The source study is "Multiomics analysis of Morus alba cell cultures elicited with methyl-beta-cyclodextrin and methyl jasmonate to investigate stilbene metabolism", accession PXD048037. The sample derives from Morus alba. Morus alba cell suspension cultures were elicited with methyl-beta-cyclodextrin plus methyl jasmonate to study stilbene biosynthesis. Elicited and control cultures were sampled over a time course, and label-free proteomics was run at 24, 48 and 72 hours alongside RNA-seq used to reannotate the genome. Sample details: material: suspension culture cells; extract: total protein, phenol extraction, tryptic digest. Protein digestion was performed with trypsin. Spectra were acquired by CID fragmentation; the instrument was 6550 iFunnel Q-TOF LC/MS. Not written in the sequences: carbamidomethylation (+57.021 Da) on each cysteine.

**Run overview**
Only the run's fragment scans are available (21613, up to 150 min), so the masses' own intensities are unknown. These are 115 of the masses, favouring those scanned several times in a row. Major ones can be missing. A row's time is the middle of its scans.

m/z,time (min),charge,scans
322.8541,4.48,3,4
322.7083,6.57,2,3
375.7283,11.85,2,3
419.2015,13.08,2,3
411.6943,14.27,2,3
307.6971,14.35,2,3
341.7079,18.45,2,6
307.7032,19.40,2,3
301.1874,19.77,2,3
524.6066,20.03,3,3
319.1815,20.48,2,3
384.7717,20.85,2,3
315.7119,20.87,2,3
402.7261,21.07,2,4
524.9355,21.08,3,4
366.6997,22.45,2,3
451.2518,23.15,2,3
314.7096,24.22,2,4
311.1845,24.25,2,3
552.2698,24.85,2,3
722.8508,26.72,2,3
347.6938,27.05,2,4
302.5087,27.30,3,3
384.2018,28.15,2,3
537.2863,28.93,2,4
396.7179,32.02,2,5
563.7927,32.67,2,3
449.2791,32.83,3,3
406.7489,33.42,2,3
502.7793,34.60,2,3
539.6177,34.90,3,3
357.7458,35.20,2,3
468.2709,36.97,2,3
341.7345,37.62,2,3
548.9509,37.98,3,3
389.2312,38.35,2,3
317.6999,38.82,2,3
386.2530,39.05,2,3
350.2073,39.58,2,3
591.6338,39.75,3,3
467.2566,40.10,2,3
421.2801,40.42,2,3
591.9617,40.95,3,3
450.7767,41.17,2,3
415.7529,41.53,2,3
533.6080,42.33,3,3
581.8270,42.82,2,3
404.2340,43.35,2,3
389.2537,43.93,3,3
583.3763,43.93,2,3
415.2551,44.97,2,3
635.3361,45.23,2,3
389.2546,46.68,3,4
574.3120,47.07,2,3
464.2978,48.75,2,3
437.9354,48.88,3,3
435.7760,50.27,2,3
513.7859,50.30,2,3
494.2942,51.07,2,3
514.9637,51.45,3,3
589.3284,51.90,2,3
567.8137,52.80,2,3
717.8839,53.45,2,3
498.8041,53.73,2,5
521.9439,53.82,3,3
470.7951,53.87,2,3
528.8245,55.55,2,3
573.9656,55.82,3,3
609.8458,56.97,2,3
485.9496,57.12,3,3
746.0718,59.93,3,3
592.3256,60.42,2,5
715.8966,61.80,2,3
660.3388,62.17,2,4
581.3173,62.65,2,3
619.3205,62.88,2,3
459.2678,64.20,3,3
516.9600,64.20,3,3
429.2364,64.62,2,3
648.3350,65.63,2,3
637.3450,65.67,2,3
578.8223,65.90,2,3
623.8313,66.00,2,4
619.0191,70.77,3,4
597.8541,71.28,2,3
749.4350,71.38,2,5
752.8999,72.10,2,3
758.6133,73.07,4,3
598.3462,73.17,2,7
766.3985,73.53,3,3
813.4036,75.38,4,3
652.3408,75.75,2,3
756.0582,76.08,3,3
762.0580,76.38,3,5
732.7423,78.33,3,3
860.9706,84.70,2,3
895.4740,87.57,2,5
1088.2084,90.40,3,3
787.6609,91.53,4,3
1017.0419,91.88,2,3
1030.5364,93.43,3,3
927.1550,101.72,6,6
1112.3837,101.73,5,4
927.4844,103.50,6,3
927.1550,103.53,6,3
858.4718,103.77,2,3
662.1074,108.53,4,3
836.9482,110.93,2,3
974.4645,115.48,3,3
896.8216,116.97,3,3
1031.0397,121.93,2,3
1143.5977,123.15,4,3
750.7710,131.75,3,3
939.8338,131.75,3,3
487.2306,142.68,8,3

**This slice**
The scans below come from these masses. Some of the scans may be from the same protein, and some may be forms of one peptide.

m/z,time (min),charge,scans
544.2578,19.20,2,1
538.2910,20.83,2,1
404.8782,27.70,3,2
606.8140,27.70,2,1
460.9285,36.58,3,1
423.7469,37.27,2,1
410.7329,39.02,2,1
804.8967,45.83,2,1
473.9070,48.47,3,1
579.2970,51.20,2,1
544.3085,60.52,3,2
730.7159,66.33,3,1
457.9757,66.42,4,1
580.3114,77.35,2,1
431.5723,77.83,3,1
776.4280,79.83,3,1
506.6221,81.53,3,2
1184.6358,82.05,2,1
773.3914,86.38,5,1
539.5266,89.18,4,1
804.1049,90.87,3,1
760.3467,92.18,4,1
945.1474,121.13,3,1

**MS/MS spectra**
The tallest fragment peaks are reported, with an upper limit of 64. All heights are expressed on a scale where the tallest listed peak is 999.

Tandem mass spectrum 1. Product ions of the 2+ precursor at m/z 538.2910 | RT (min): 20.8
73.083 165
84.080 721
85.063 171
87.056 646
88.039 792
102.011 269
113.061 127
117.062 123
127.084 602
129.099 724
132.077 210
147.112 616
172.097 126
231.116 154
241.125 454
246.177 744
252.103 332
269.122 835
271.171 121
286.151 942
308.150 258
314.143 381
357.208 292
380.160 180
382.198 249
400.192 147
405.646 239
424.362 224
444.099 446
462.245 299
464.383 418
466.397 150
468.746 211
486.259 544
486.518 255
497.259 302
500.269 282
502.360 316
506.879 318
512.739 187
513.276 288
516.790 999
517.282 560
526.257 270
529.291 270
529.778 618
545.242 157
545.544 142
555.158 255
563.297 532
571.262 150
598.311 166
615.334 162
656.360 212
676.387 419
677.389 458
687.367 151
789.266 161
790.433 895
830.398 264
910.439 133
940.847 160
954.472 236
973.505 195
Putative peptide: NK[Carbamyl]NITTDVK (0.50) or [Carbamyl]-NKNITTDVK (0.40)
The peaks do not settle the modification site.
From: Mitochondrial outer membrane protein porin of 36 kDa (L484_021090, W9R9M3, Morus notabilis)
Labelled peaks, assuming the first:
- b2, 286.151
- y7, 790.433
- b2-NH3, 269.122
- immonium D, 88.039
- y2, 246.177
- immonium K-NH3, 84.080
- a1, 87.056
- parent-NH3 2+, 529.778
- y1, 147.112
- y5, 563.297
- y6, 676.387
- b4, 513.276
- parent-H2O 2+, 529.291
- b7, 830.398
- b3, 400.192

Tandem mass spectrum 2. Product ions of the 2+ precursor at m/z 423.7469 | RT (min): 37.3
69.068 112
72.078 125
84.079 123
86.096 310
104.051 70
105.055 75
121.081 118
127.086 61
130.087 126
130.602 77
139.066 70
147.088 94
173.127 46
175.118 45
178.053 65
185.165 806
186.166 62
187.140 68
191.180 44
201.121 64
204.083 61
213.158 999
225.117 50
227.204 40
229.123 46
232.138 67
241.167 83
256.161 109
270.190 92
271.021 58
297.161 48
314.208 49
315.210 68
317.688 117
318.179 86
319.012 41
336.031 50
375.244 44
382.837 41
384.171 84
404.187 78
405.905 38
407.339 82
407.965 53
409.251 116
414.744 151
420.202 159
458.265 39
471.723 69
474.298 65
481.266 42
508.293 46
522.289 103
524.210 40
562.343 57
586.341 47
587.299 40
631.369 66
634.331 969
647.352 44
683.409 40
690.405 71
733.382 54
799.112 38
Putative peptide: LVTLMNR (0.65) or other (0.35)
From: glucuronokinase (L484_020582, W9S8V0, Morus notabilis), if the peptide is right
Labelled peaks:
- b2, 213.158
- y5, 634.331
- a2, 185.165
- immonium L/I, 86.096
- y3, 420.202
- parent-H2O 2+, 414.744
- immonium V, 72.078
- immonium M, 104.051
- VT internal, 201.121
- b3, 314.208
- VT-CO internal, 173.127
- y1, 175.118

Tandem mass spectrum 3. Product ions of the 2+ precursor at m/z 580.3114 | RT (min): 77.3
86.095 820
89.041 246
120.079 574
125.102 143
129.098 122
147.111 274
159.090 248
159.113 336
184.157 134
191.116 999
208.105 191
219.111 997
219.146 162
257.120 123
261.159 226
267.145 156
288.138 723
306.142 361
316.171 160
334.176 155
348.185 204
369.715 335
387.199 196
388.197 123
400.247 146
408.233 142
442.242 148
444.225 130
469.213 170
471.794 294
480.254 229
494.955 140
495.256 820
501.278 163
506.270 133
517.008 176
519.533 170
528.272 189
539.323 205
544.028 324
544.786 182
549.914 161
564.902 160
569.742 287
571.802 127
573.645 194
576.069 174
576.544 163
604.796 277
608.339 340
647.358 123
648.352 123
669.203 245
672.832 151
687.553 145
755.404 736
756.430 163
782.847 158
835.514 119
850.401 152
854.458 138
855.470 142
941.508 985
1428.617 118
Putative peptide: AFSVFLFNSK (0.99)
From: isopentenyl-diphosphate Delta-isomerase (IDI, A0A0M4LB00, Morus alba)
Labelled peaks:
- a2, 191.116
- b2, 219.111
- y8, 941.508
- immonium L/I, 86.095
- y4, 495.256
- y6, 755.404
- immonium F, 120.079
- b3, 306.142
- y5, 608.339
- y1, 147.111
- FL internal, 261.159
- y3, 348.185
- b4-H2O, 387.199
- y9 2+, 544.786
- y7, 854.458
- b6-H2O, 647.358

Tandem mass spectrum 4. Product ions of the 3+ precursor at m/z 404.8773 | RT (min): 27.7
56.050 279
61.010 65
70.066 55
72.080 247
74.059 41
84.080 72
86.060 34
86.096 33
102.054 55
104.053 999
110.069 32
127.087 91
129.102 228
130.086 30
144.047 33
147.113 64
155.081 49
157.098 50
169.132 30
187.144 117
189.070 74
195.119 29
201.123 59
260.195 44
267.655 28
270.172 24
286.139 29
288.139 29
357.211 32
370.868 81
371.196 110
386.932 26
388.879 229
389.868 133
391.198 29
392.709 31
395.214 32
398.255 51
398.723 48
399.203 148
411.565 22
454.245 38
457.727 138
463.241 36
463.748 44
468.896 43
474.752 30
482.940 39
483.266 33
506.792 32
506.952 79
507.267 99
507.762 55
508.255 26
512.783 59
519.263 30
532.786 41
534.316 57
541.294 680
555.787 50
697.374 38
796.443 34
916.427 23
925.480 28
Putative peptide: MGVEVYHHLK (0.99)
From: phosphopyruvate hydratase (L484_003561, W9RDF9, Morus notabilis)
Labelled peaks:
- immonium M, 104.053
- y9 2+, 541.294
- immonium V, 72.080
- y1-H2O, 129.102
- parent-NH3 3+, 399.203
- b2, 189.070
- immonium K-NH3, 84.080
- y1, 147.113
- y8 2+, 512.783
- y4, 534.316
- immonium E, 102.054
- y6 2+, 398.723
- y2, 260.195
- y9-NH3 2+, 532.786
- y1 2+, 74.059
- y5, 697.374
- y7-H2O 2+, 454.245
- y7 2+, 463.241
- y6, 796.443
- immonium L/I, 86.096
- immonium H, 110.069
- y1-NH3, 130.086
- GVE internal, 286.139
- b3, 288.139
- y7, 925.480

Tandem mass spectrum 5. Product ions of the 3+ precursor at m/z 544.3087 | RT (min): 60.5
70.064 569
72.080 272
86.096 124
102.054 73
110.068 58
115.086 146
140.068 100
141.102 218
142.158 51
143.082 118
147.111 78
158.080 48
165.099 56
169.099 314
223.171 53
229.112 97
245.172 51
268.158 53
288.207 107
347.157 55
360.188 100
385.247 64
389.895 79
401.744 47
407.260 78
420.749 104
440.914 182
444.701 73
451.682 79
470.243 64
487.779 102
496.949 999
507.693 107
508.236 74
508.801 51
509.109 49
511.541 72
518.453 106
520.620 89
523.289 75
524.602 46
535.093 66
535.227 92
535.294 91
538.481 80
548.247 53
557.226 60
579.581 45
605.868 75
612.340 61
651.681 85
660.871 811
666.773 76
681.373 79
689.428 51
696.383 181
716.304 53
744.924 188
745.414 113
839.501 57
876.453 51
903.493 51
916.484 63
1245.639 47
Putative peptide: AAPAPGPVMIHIVTEK (0.90)
From: 1-deoxy-D-xylulose-5-phosphate synthase (DXS, A0A1D8KVV2, Morus alba)
Labelled peaks:
- y14 3+, 496.949
- y12 2+, 660.871
- immonium P, 70.064
- immonium V, 72.080
- y14 2+, 744.924
- y13 2+, 696.383
- a2, 115.086
- immonium L/I, 86.096
- b2, 143.082
- y1, 147.111
- immonium E, 102.054
- y11 2+, 612.340
- y7, 839.501

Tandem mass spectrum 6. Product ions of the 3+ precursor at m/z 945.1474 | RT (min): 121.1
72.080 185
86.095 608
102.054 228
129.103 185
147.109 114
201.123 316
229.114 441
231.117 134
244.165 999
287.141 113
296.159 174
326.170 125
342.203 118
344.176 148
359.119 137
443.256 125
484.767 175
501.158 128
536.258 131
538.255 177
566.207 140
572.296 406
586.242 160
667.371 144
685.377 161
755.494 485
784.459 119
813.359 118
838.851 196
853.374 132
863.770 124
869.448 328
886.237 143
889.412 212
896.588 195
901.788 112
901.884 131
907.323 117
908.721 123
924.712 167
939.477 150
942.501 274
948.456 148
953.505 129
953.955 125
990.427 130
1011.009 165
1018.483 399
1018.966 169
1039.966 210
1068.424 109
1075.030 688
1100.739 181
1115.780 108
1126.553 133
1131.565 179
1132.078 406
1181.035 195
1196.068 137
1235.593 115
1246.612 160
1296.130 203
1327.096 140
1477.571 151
Putative peptide: LDITELLEDLDAEEDENVVVTLVPK, carrying a sodium ion in place of a proton (+21.982 Da) at an undetermined site (0.40) or other (0.60)
From: Polyphenol oxidase (L484_012131, W9RDC2, Morus notabilis), if the peptide is right
Labelled peaks:
- y2, 244.165
- y19 2+, 1075.030
- immonium L/I, 86.095
- y7, 755.494
- b2, 229.114
- b5, 572.296
- y18 2+, 1018.483
- a2, 201.123
- immonium E, 102.054
- immonium V, 72.080
- y1-H2O, 129.103
- y20 2+, 1131.565
- b6, 685.377
- y22 2+, 1246.612
- parent-NH3 3+, 939.477
- b6-H2O, 667.371
- DEN internal, 359.119
- b4, 443.256
- y17 2+, 953.955
- b3, 342.203

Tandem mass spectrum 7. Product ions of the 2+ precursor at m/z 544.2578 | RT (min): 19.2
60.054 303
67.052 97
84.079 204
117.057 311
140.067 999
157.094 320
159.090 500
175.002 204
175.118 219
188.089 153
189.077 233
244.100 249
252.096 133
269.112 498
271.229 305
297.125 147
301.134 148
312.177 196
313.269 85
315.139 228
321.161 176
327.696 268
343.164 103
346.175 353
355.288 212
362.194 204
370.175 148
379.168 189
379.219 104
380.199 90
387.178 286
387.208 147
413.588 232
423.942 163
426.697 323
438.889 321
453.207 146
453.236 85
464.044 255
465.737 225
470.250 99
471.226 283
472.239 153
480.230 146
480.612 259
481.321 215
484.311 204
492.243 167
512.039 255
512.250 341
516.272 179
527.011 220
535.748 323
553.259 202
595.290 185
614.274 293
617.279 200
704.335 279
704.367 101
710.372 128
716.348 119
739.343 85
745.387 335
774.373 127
Putative peptide: AGWGVM[Oxidation]ASHR (0.99)
From: phosphopyruvate hydratase (L484_003561, W9RDF9, Morus notabilis)
Labelled peaks:
- immonium W, 159.090
- parent-NH3 2+, 535.748
- y8-H2O 2+, 471.226
- y1, 175.118
- y5, 617.279
- y2, 312.177
- y8 2+, 480.230
- y6, 716.348
- y4, 470.250

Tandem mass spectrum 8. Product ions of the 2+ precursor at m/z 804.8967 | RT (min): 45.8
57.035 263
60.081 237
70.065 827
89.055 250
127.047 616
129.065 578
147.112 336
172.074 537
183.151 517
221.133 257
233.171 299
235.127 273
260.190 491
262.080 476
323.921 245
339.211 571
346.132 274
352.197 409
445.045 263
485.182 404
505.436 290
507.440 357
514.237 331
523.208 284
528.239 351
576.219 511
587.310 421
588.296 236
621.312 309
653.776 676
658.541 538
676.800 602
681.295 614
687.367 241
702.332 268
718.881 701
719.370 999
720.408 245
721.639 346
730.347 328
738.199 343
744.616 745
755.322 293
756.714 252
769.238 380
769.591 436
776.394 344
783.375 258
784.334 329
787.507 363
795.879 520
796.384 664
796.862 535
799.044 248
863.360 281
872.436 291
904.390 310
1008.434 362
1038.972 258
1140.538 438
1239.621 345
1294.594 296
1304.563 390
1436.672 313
Putative peptide: GNPTVEVDVGLSNGTK, carrying a sodium ion in place of a proton (+21.982 Da) at an undetermined site (0.30) or other (0.70)
From: phosphopyruvate hydratase (L484_003561, W9RDF9, Morus notabilis), if the peptide is right
Labelled peaks:
- y14 2+, 719.370
- immonium P, 70.065
- parent-NH3 2+, 796.384
- b2, 172.074
- parent-H2O 2+, 795.879
- y11, 1140.538
- y12, 1239.621
- y15 2+, 776.394
- y1, 147.112

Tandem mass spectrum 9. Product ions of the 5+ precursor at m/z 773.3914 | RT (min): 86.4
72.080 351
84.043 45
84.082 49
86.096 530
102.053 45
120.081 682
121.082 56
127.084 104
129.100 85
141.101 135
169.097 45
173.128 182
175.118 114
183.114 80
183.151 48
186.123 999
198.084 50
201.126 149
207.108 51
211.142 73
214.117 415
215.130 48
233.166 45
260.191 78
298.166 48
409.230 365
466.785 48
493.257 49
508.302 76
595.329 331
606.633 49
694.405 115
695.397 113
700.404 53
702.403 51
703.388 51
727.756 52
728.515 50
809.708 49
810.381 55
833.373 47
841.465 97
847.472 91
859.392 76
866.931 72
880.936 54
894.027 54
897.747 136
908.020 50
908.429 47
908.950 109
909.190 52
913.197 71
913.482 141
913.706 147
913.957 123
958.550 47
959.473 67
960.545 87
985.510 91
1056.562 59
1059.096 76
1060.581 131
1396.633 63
Putative peptide: NVPIKFDVFINDEDDALTGPDKSEFAGSFVSVPHR (0.90)
From: Polyphenol oxidase (L484_012131, W9RDC2, Morus notabilis)
Labelled peaks:
- a2, 186.123
- immonium F, 120.081
- immonium L/I, 86.096
- b2, 214.117
- y3, 409.230
- immonium V, 72.080
- y5, 595.329
- b9, 1060.581
- y6, 694.405
- y1, 175.118
- y17 2+, 908.950
- y7, 841.465
- y9, 985.510
- y24 3+, 859.392
- y4, 508.302
- PI internal, 211.142
- y18 2+, 959.473
- y10, 1056.562
- immonium F isotope, 121.082
- PIKFDV internal, 700.404
- y9 2+, 493.257
- y5 2+, 298.166
- b16-NH3 2+, 908.429
- immonium E-H2O, 84.043
- immonium E, 102.053

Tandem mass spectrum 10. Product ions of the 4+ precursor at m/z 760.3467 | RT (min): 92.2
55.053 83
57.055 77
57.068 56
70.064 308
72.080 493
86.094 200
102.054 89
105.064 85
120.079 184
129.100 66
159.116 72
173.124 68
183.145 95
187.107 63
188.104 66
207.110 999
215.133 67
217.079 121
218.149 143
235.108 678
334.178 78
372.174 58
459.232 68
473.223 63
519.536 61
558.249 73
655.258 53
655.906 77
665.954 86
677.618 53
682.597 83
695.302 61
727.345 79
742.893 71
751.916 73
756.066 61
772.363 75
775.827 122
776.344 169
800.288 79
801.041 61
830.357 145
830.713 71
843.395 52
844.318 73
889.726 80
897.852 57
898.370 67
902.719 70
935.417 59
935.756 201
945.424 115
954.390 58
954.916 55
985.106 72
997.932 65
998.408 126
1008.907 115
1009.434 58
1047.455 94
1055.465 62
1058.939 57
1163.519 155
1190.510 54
Putative peptide: unassigned

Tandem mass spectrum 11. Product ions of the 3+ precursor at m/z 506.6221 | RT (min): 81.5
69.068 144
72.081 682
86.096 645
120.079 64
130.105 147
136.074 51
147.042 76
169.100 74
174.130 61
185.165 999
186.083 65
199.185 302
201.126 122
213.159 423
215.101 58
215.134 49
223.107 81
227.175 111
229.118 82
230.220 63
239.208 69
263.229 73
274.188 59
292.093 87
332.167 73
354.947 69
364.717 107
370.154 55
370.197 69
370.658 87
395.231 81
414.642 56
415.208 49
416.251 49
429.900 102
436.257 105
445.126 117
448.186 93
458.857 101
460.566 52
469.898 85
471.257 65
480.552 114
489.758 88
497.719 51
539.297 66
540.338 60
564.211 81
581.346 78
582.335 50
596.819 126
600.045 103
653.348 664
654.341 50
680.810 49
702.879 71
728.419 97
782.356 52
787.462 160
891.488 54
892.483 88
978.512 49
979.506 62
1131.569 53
Putative peptide: LVIDVSYFGLHVR (0.99)
From: MD-2-related lipid-recognition domain-containing protein (L484_016908, W9S3M5, Morus notabilis)
Labelled peaks:
- a2, 185.165
- immonium V, 72.081
- y11 2+, 653.348
- immonium L/I, 86.096
- b2, 213.159
- y10 2+, 596.819
- y6 2+, 364.717
- y6, 728.419
- y8 2+, 489.758
- ID internal, 229.118
- y5, 581.346
- y12 2+, 702.879
- y9 2+, 539.297
- immonium F, 120.079
- b5, 540.338
- y2, 274.188
- DV internal, 215.101
- y7, 891.488
- immonium Y, 136.074
- y8, 978.512

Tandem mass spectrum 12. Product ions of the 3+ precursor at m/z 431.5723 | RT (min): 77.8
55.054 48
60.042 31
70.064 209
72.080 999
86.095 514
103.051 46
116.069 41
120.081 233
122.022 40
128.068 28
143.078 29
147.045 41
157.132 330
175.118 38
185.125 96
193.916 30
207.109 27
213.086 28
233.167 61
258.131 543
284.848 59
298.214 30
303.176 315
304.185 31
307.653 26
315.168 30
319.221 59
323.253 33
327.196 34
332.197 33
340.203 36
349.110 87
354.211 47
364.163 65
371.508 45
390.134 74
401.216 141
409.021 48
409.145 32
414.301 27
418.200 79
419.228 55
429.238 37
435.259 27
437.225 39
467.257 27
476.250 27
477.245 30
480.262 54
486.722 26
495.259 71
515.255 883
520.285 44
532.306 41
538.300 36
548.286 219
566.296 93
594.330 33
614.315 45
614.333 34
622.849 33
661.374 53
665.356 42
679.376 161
Putative peptide: AIFSFIVPDQR (0.99)
From: Mitochondrial outer membrane protein porin of 36 kDa (L484_021090, W9R9M3, Morus notabilis)
Labelled peaks:
- immonium V, 72.080
- y4, 515.255
- y4 2+, 258.131
- immonium L/I, 86.095
- a2, 157.132
- y2, 303.176
- immonium F, 120.081
- b5-H2O, 548.286
- immonium P, 70.064
- b6, 679.376
- b4-H2O, 401.216
- b5, 566.296
- y3, 418.200
- IFSF internal, 495.259
- b4, 419.228
- b6-H2O, 661.374
- y1, 175.118
- a5, 538.300
- y5, 614.333
- b3, 332.197
- PD internal, 213.086

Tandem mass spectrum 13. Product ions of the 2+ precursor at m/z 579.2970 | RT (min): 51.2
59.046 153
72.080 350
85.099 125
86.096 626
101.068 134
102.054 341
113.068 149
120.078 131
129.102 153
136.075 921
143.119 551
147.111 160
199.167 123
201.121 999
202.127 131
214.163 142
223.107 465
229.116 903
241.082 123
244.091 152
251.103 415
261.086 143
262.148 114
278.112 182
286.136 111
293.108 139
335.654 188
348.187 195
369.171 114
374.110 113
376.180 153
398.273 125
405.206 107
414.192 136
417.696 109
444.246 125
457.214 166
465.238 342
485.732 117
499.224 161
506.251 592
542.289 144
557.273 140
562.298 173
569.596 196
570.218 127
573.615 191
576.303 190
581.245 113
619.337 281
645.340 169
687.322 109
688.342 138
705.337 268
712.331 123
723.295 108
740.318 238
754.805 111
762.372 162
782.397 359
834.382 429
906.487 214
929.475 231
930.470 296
Putative peptide: DIFYITGNSK (0.99)
From: Endoplasmin homolog (L484_021880, W9SBY5, Morus notabilis)
Labelled peaks:
- a2, 201.121
- immonium Y, 136.075
- b2, 229.116
- immonium L/I, 86.096
- y5, 506.251
- y7, 782.397
- y8 2+, 465.238
- y6, 619.337
- y8, 929.475
- y3, 348.187
- y1, 147.111
- b3, 376.180
- y1-H2O, 129.102
- a2 isotope, 202.127
- immonium F, 120.078
- y4, 405.206

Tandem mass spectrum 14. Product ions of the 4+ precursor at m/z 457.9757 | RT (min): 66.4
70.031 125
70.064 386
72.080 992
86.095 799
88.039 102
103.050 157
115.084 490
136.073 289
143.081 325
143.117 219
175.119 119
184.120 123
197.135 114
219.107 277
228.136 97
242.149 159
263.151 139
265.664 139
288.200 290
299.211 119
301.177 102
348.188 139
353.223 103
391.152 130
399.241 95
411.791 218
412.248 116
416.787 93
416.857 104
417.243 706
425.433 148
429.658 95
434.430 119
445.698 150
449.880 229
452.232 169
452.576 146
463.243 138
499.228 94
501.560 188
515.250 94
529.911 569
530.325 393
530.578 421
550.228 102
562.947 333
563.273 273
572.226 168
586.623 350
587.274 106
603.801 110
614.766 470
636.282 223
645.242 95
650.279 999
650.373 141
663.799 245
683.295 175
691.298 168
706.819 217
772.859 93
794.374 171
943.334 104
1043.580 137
Putative peptide: AAVPSGASTGVYEALELR + a calcium ion in place of two protons (+37.947 Da) (site open) (0.40) or other (0.60)
From: phosphopyruvate hydratase (L484_003561, W9RDF9, Morus notabilis), if the peptide is right
Labelled peaks:
- immonium V, 72.080
- immonium L/I, 86.095
- y3, 417.243
- y4, 530.325
- immonium P, 70.064
- b2, 143.081
- y2, 288.200
- immonium Y, 136.073
- y15 2+, 794.374
- b3, 242.149
- y4 2+, 265.664
- y1, 175.119
- y3-H2O, 399.241

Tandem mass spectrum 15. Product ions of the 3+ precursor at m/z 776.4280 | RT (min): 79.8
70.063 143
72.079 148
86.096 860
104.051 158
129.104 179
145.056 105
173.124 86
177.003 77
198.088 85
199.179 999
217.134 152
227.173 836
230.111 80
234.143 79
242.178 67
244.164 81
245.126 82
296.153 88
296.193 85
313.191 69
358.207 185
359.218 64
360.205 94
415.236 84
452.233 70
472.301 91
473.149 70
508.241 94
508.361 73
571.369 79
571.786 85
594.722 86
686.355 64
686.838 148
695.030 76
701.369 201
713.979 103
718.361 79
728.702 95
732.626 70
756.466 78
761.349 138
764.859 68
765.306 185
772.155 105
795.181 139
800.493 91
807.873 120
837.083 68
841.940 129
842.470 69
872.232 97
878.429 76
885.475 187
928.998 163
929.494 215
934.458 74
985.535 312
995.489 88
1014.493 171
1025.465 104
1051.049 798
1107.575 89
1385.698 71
Putative peptide: IIMLSSSLVGALKPGYGAYTASK (0.90)
From: Short-chain type (L484_002836, W9QIF4, Morus notabilis)
Labelled peaks:
- a2, 199.179
- immonium L/I, 86.096
- b2, 227.173
- y21 2+, 1051.049
- y20 2+, 985.535
- y19 2+ isotope, 929.494
- y18 2+, 885.475
- y10, 1014.493
- y19 2+, 928.998
- immonium M, 104.051
- immonium V, 72.079
- immonium P, 70.063
- y22 2+, 1107.575
- y11 2+, 571.786
- y2, 234.143

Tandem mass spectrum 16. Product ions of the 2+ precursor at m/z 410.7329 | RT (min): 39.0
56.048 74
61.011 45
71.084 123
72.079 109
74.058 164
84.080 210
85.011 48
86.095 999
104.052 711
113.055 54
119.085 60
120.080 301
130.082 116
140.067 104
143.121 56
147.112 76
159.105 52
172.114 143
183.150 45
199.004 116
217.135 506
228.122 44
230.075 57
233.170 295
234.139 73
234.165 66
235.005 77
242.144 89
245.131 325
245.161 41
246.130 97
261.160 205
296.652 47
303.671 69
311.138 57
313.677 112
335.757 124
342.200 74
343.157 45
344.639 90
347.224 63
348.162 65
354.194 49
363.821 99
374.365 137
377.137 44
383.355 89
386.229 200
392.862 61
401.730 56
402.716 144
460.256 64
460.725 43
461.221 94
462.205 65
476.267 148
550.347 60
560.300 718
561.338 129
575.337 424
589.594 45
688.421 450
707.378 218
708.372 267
Putative peptide: FPVEISK with an M+1 precursor (0.35) or other (0.65)
From: Mediator complex subunit 15 KIX domain-containing protein (L484_025703, W9RBX9, Morus notabilis), if the peptide is right
Labelled peaks:
- immonium L/I, 86.095
- a2, 217.135
- y5, 575.337
- b2, 245.131
- immonium F, 120.080
- immonium K-NH3, 84.080
- y4, 476.267
- immonium V, 72.079
- y1, 147.112
- VEI internal, 342.200
- y2, 234.139
- y3, 347.224

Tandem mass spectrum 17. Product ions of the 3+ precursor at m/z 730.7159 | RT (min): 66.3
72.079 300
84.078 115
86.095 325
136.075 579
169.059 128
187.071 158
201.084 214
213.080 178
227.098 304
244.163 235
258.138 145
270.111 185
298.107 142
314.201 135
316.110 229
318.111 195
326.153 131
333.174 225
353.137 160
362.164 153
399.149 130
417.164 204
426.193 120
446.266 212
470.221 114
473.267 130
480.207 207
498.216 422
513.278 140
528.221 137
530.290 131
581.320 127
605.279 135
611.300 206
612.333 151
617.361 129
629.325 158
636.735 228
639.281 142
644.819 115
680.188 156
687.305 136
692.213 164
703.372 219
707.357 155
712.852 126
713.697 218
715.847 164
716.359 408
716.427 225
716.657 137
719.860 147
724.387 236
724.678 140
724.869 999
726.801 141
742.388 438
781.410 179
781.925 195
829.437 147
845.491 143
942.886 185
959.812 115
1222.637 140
Putative peptide: none found

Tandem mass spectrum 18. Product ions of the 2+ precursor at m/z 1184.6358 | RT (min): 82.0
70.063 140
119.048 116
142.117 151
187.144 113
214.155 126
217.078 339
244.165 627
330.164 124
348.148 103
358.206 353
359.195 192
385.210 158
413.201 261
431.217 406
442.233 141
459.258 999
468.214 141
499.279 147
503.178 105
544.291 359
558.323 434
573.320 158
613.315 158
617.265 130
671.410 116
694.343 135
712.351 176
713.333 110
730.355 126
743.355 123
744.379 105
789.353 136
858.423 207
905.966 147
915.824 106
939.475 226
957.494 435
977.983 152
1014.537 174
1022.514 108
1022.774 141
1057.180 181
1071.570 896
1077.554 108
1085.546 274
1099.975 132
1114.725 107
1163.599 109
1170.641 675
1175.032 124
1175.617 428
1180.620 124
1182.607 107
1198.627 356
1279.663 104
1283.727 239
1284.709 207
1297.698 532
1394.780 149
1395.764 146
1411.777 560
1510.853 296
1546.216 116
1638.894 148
Putative peptide: LTSEIGEQVQIVGDDLLVTNPK (0.99)
From: phosphopyruvate hydratase (L484_003561, W9RDF9, Morus notabilis)
Labelled peaks:
- y4, 459.258
- y10, 1071.570
- y11, 1170.641
- y2, 244.165
- y13, 1411.777
- b12, 1297.698
- b9, 957.494
- y5, 558.323
- parent-H2O 2+, 1175.617
- b4, 431.217
- b5, 544.291
- b11, 1198.627
- y3, 358.206
- y14, 1510.853
- b10, 1085.546
- b4-H2O, 413.201
- y12, 1283.727
- b9-H2O, 939.475
- b8, 858.423
- b7-H2O, 712.351
- y9, 1014.537
- IVGD internal, 385.210
- y13-NH3, 1394.780
- y15, 1638.894
- y4-NH3, 442.233
- immonium P, 70.063
- b7, 730.355
- SEI internal, 330.164
- b11-H2O, 1180.620
- y6, 671.410
- a2, 187.144
- y20 2+, 1077.554

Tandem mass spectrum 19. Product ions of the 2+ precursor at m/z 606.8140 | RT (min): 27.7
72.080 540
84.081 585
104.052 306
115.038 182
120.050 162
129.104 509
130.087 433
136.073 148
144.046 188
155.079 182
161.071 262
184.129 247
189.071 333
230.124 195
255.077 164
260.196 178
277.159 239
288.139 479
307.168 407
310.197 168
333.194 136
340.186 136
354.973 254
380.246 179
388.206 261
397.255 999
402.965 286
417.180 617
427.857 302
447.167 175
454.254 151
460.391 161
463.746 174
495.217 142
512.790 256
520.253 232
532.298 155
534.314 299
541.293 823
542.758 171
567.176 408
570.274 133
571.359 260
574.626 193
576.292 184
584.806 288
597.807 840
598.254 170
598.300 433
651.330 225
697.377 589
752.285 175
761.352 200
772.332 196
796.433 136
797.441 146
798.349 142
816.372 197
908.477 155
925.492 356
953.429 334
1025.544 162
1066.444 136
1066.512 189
The same neutral mass as scan 4, in a different charge state and at about the same time. The peaks in common include scan 4's b2, b3, y2, y4, y5, y7 and y9 2+.
Putative peptide: MGVEVYHHLK (0.99)
From: phosphopyruvate hydratase (L484_003561, W9RDF9, Morus notabilis)
Labelled peaks:
- y3, 397.255
- parent-H2O 2+, 597.807
- y9 2+, 541.293
- b4, 417.180
- y5, 697.377
- immonium K-NH3, 84.081
- immonium V, 72.080
- y1-H2O, 129.104
- b3, 288.139
- y1-NH3, 130.087
- parent-NH3 2+, 598.300
- y7, 925.492
- b8, 953.429
- b2, 189.071
- immonium M, 104.052
- y4, 534.314
- a2, 161.071
- b7, 816.372
- b9, 1066.512
- y2, 260.196
- immonium Y, 136.073

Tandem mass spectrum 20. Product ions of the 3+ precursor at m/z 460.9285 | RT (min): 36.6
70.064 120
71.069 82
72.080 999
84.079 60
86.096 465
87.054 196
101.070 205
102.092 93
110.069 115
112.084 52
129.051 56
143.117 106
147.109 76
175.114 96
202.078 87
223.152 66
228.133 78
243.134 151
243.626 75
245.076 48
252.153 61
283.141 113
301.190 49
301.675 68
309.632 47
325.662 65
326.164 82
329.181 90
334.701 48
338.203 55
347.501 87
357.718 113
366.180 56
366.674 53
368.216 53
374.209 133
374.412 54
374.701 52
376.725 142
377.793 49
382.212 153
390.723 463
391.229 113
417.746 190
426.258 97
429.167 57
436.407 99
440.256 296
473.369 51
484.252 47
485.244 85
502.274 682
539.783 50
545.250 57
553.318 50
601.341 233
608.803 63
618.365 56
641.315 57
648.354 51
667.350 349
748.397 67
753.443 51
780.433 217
Putative peptide: DRLPANLVQAQR (0.90)
From: 6-phosphogluconate dehydrogenase, decarboxylating (L484_026532, W9QZ41, Morus notabilis)
Labelled peaks:
- immonium V, 72.080
- y4, 502.274
- immonium L/I, 86.096
- b7 2+, 390.723
- b6, 667.350
- b8 2+, 440.256
- y5, 601.341
- b7, 780.433
- immonium Q, 101.070
- immonium N, 87.054
- b7-NH3 2+, 382.212
- y3, 374.209
- immonium P, 70.064
- y6 2+, 357.718
- PAN internal, 283.141
- y4-NH3, 485.244
- NL internal, 228.133
- b6-NH3 2+, 325.662
- b5, 553.318

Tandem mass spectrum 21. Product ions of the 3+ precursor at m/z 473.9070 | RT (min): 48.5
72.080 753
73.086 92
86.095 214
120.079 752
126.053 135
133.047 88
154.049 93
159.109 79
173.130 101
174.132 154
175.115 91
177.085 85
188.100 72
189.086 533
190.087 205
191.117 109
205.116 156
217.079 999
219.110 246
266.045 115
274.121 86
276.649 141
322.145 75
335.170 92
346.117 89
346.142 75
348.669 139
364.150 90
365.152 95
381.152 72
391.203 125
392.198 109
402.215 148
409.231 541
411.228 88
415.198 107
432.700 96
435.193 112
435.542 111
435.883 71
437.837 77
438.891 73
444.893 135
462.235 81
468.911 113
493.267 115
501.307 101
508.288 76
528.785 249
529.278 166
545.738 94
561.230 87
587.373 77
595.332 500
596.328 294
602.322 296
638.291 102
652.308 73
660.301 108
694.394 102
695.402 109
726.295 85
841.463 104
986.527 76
Relative to scan 9, this peptide measures about 2443.22 Da lighter. The peaks in common include that scan's y3, y5, y6, y7 and y9 2+.
Putative peptide: SEFAGSFVSVPHR (0.99)
From: Polyphenol oxidase (L484_012131, W9RDC2, Morus notabilis)
Labelled peaks:
- b2, 217.079
- immonium V, 72.080
- immonium F, 120.079
- y3, 409.231
- a2, 189.086
- y5, 595.332
- y11 2+, 602.322
- y10 2+, 528.785
- y3 2+, 205.116
- y12 3+, 444.893
- y9 2+, 493.267
- b4, 435.193
- y3-NH3, 392.198
- y7, 841.463
- y6, 694.394
- b3, 364.150
- b6-H2O, 561.230
- b3-H2O, 346.142

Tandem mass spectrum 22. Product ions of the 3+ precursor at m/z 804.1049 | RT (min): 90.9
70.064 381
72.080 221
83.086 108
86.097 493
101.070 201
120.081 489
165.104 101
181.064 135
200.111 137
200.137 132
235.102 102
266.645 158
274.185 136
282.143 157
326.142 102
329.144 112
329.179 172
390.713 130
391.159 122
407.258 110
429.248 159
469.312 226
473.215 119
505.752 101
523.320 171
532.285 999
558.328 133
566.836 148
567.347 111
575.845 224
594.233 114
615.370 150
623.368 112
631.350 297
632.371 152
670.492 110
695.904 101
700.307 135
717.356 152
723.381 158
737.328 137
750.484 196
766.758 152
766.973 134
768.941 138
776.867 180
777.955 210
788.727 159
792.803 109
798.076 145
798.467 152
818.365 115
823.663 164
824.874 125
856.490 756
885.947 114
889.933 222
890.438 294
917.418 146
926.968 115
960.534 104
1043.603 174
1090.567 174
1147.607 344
Putative peptide: QVSLPTATLDGPAN[Deamidated]PVGALSSALTK with an M+1 precursor (0.25) or Q[Deamidated]VSLPTATLDGPANPVGALSSALTK with an M+1 precursor (0.15) or QVSLPTATLDGPANPVGALSSALTK with an M+2 precursor (0.15) or IVSSIEQKEESRGNASHVVAIR with an M+1 precursor (0.10) or other (0.35)
From: 1-deoxy-D-xylulose-5-phosphate synthase (DXS, A0A1D8KVV2, Morus alba), if the peptide is right
Labelled peaks, assuming the first:
- immonium L/I, 86.097
- immonium P, 70.064
- immonium V, 72.080
- a1, 101.070
- y11, 1043.603
- a2, 200.137

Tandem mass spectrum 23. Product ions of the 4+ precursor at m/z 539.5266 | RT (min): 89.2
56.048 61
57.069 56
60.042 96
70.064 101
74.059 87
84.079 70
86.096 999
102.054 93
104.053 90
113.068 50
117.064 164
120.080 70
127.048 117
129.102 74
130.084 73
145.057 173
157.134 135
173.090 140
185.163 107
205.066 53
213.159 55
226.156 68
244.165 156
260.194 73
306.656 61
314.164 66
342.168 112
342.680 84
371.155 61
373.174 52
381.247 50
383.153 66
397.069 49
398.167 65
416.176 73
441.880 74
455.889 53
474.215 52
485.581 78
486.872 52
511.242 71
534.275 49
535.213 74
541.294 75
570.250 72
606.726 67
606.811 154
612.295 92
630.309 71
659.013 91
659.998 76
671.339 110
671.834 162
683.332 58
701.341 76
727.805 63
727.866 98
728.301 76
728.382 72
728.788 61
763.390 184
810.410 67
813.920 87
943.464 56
Putative peptide: GSEAALTAIEMASLFEHHLK (0.99)
From: 6,7-dimethyl-8-ribityllumazine synthase, chloroplastic (L484_013818, W9SAX0, Morus notabilis)
Labelled peaks:
- immonium L/I, 86.096
- y13 2+, 763.390
- b2, 145.057
- a2, 117.064
- y11 2+ isotope, 671.834
- y10 2+, 606.811
- TA internal, 173.090
- b2-H2O, 127.048
- y11 2+, 671.339
- y12 2+, 727.866
- immonium E, 102.054
- b7-H2O, 612.295
- immonium M, 104.053
- y1 2+, 74.059
- y14 2+, 813.920
- y12 3+, 485.581
- b8, 701.341
- y9 2+, 541.294
- y1-H2O, 129.102
- y1-NH3, 130.084
- b5, 416.176
- y2, 260.194
- b7, 630.309
- b6-H2O, 511.242
- immonium F, 120.080
- immonium K-NH3, 84.079
- y6, 810.410
- b5-H2O, 398.167
- b8-H2O, 683.332
- b10, 943.464

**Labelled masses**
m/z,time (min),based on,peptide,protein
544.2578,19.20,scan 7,AGWGVM[Oxidation]ASHR,phosphopyruvate hydratase (W9RDF9)
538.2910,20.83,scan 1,NK[Carbamyl]NITTDVK (site uncertain),Mitochondrial outer membrane protein porin of 36 kDa (W9R9M3)
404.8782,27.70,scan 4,MGVEVYHHLK,phosphopyruvate hydratase (W9RDF9)
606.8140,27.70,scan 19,MGVEVYHHLK,phosphopyruvate hydratase (W9RDF9)
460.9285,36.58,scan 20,DRLPANLVQAQR,"6-phosphogluconate dehydrogenase, decarboxylating (W9QZ41)"
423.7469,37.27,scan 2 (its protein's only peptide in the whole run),LVTLMNR (uncertain),"glucuronokinase (W9S8V0), if the peptide is right (rests on one peptide)"
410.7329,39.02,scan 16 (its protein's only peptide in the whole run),FPVEISK with an M+1 precursor (only a guess),"Mediator complex subunit 15 KIX domain-containing protein (W9RBX9), if the peptide is right (rests on one peptide)"
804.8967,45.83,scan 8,"GNPTVEVDVGLSNGTK and a sodium ion in place of a proton (+21.982 Da), position not fixed by the fragments (only a guess)","phosphopyruvate hydratase (W9RDF9), if the peptide is right"
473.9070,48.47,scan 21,SEFAGSFVSVPHR,Polyphenol oxidase (W9RDC2)
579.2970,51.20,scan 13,DIFYITGNSK,Endoplasmin homolog (W9SBY5)
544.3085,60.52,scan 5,AAPAPGPVMIHIVTEK,DXS
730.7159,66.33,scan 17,unknown,-
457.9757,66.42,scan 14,AAVPSGASTGVYEALELR + a calcium ion in place of two protons (+37.947 Da) (site open) (only a guess),"phosphopyruvate hydratase (W9RDF9), if the peptide is right"
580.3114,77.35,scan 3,AFSVFLFNSK,IDI
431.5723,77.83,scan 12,AIFSFIVPDQR,Mitochondrial outer membrane protein porin of 36 kDa (W9R9M3)
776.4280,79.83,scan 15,IIMLSSSLVGALKPGYGAYTASK,Short-chain type (W9QIF4)
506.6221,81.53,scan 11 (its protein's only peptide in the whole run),LVIDVSYFGLHVR,MD-2-related lipid-recognition domain-containing protein (W9S3M5) (rests on one peptide)
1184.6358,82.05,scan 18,LTSEIGEQVQIVGDDLLVTNPK,phosphopyruvate hydratase (W9RDF9)
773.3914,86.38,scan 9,NVPIKFDVFINDEDDALTGPDKSEFAGSFVSVPHR,Polyphenol oxidase (W9RDC2)
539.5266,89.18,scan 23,GSEAALTAIEMASLFEHHLK,"6,7-dimethyl-8-ribityllumazine synthase, chloroplastic (W9SAX0)"
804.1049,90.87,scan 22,QVSLPTATLDGPAN[Deamidated]PVGALSSALTK with an M+1 precursor (only a guess),"DXS, if the peptide is right"
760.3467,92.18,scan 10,unknown,-
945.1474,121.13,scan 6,"LDITELLEDLDAEEDENVVVTLVPK, carrying a sodium ion in place of a proton (+21.982 Da) at an undetermined site (only a guess)","Polyphenol oxidase (W9RDC2), if the peptide is right"

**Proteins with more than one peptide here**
- Scans 1 and 12: 2 peptides of Mitochondrial outer membrane protein porin of 36 kDa (L484_021090, W9R9M3, Morus notabilis). These scans cover residues 62-70 and 92-102 of its 276 residues.
- Scans 4, 7, 18 and 19: 3 peptides of phosphopyruvate hydratase (L484_003561, W9RDF9, Morus notabilis). These scans cover residues 189-198, 314-335 and 372-381 of its 444 residues. Scans 8 and 14 may belong here too.
- Scans 9 and 21: 2 peptides of Polyphenol oxidase (L484_012131, W9RDC2, Morus notabilis). These scans cover residues 513-547 of its 601 residues. Scan 6 may belong here too.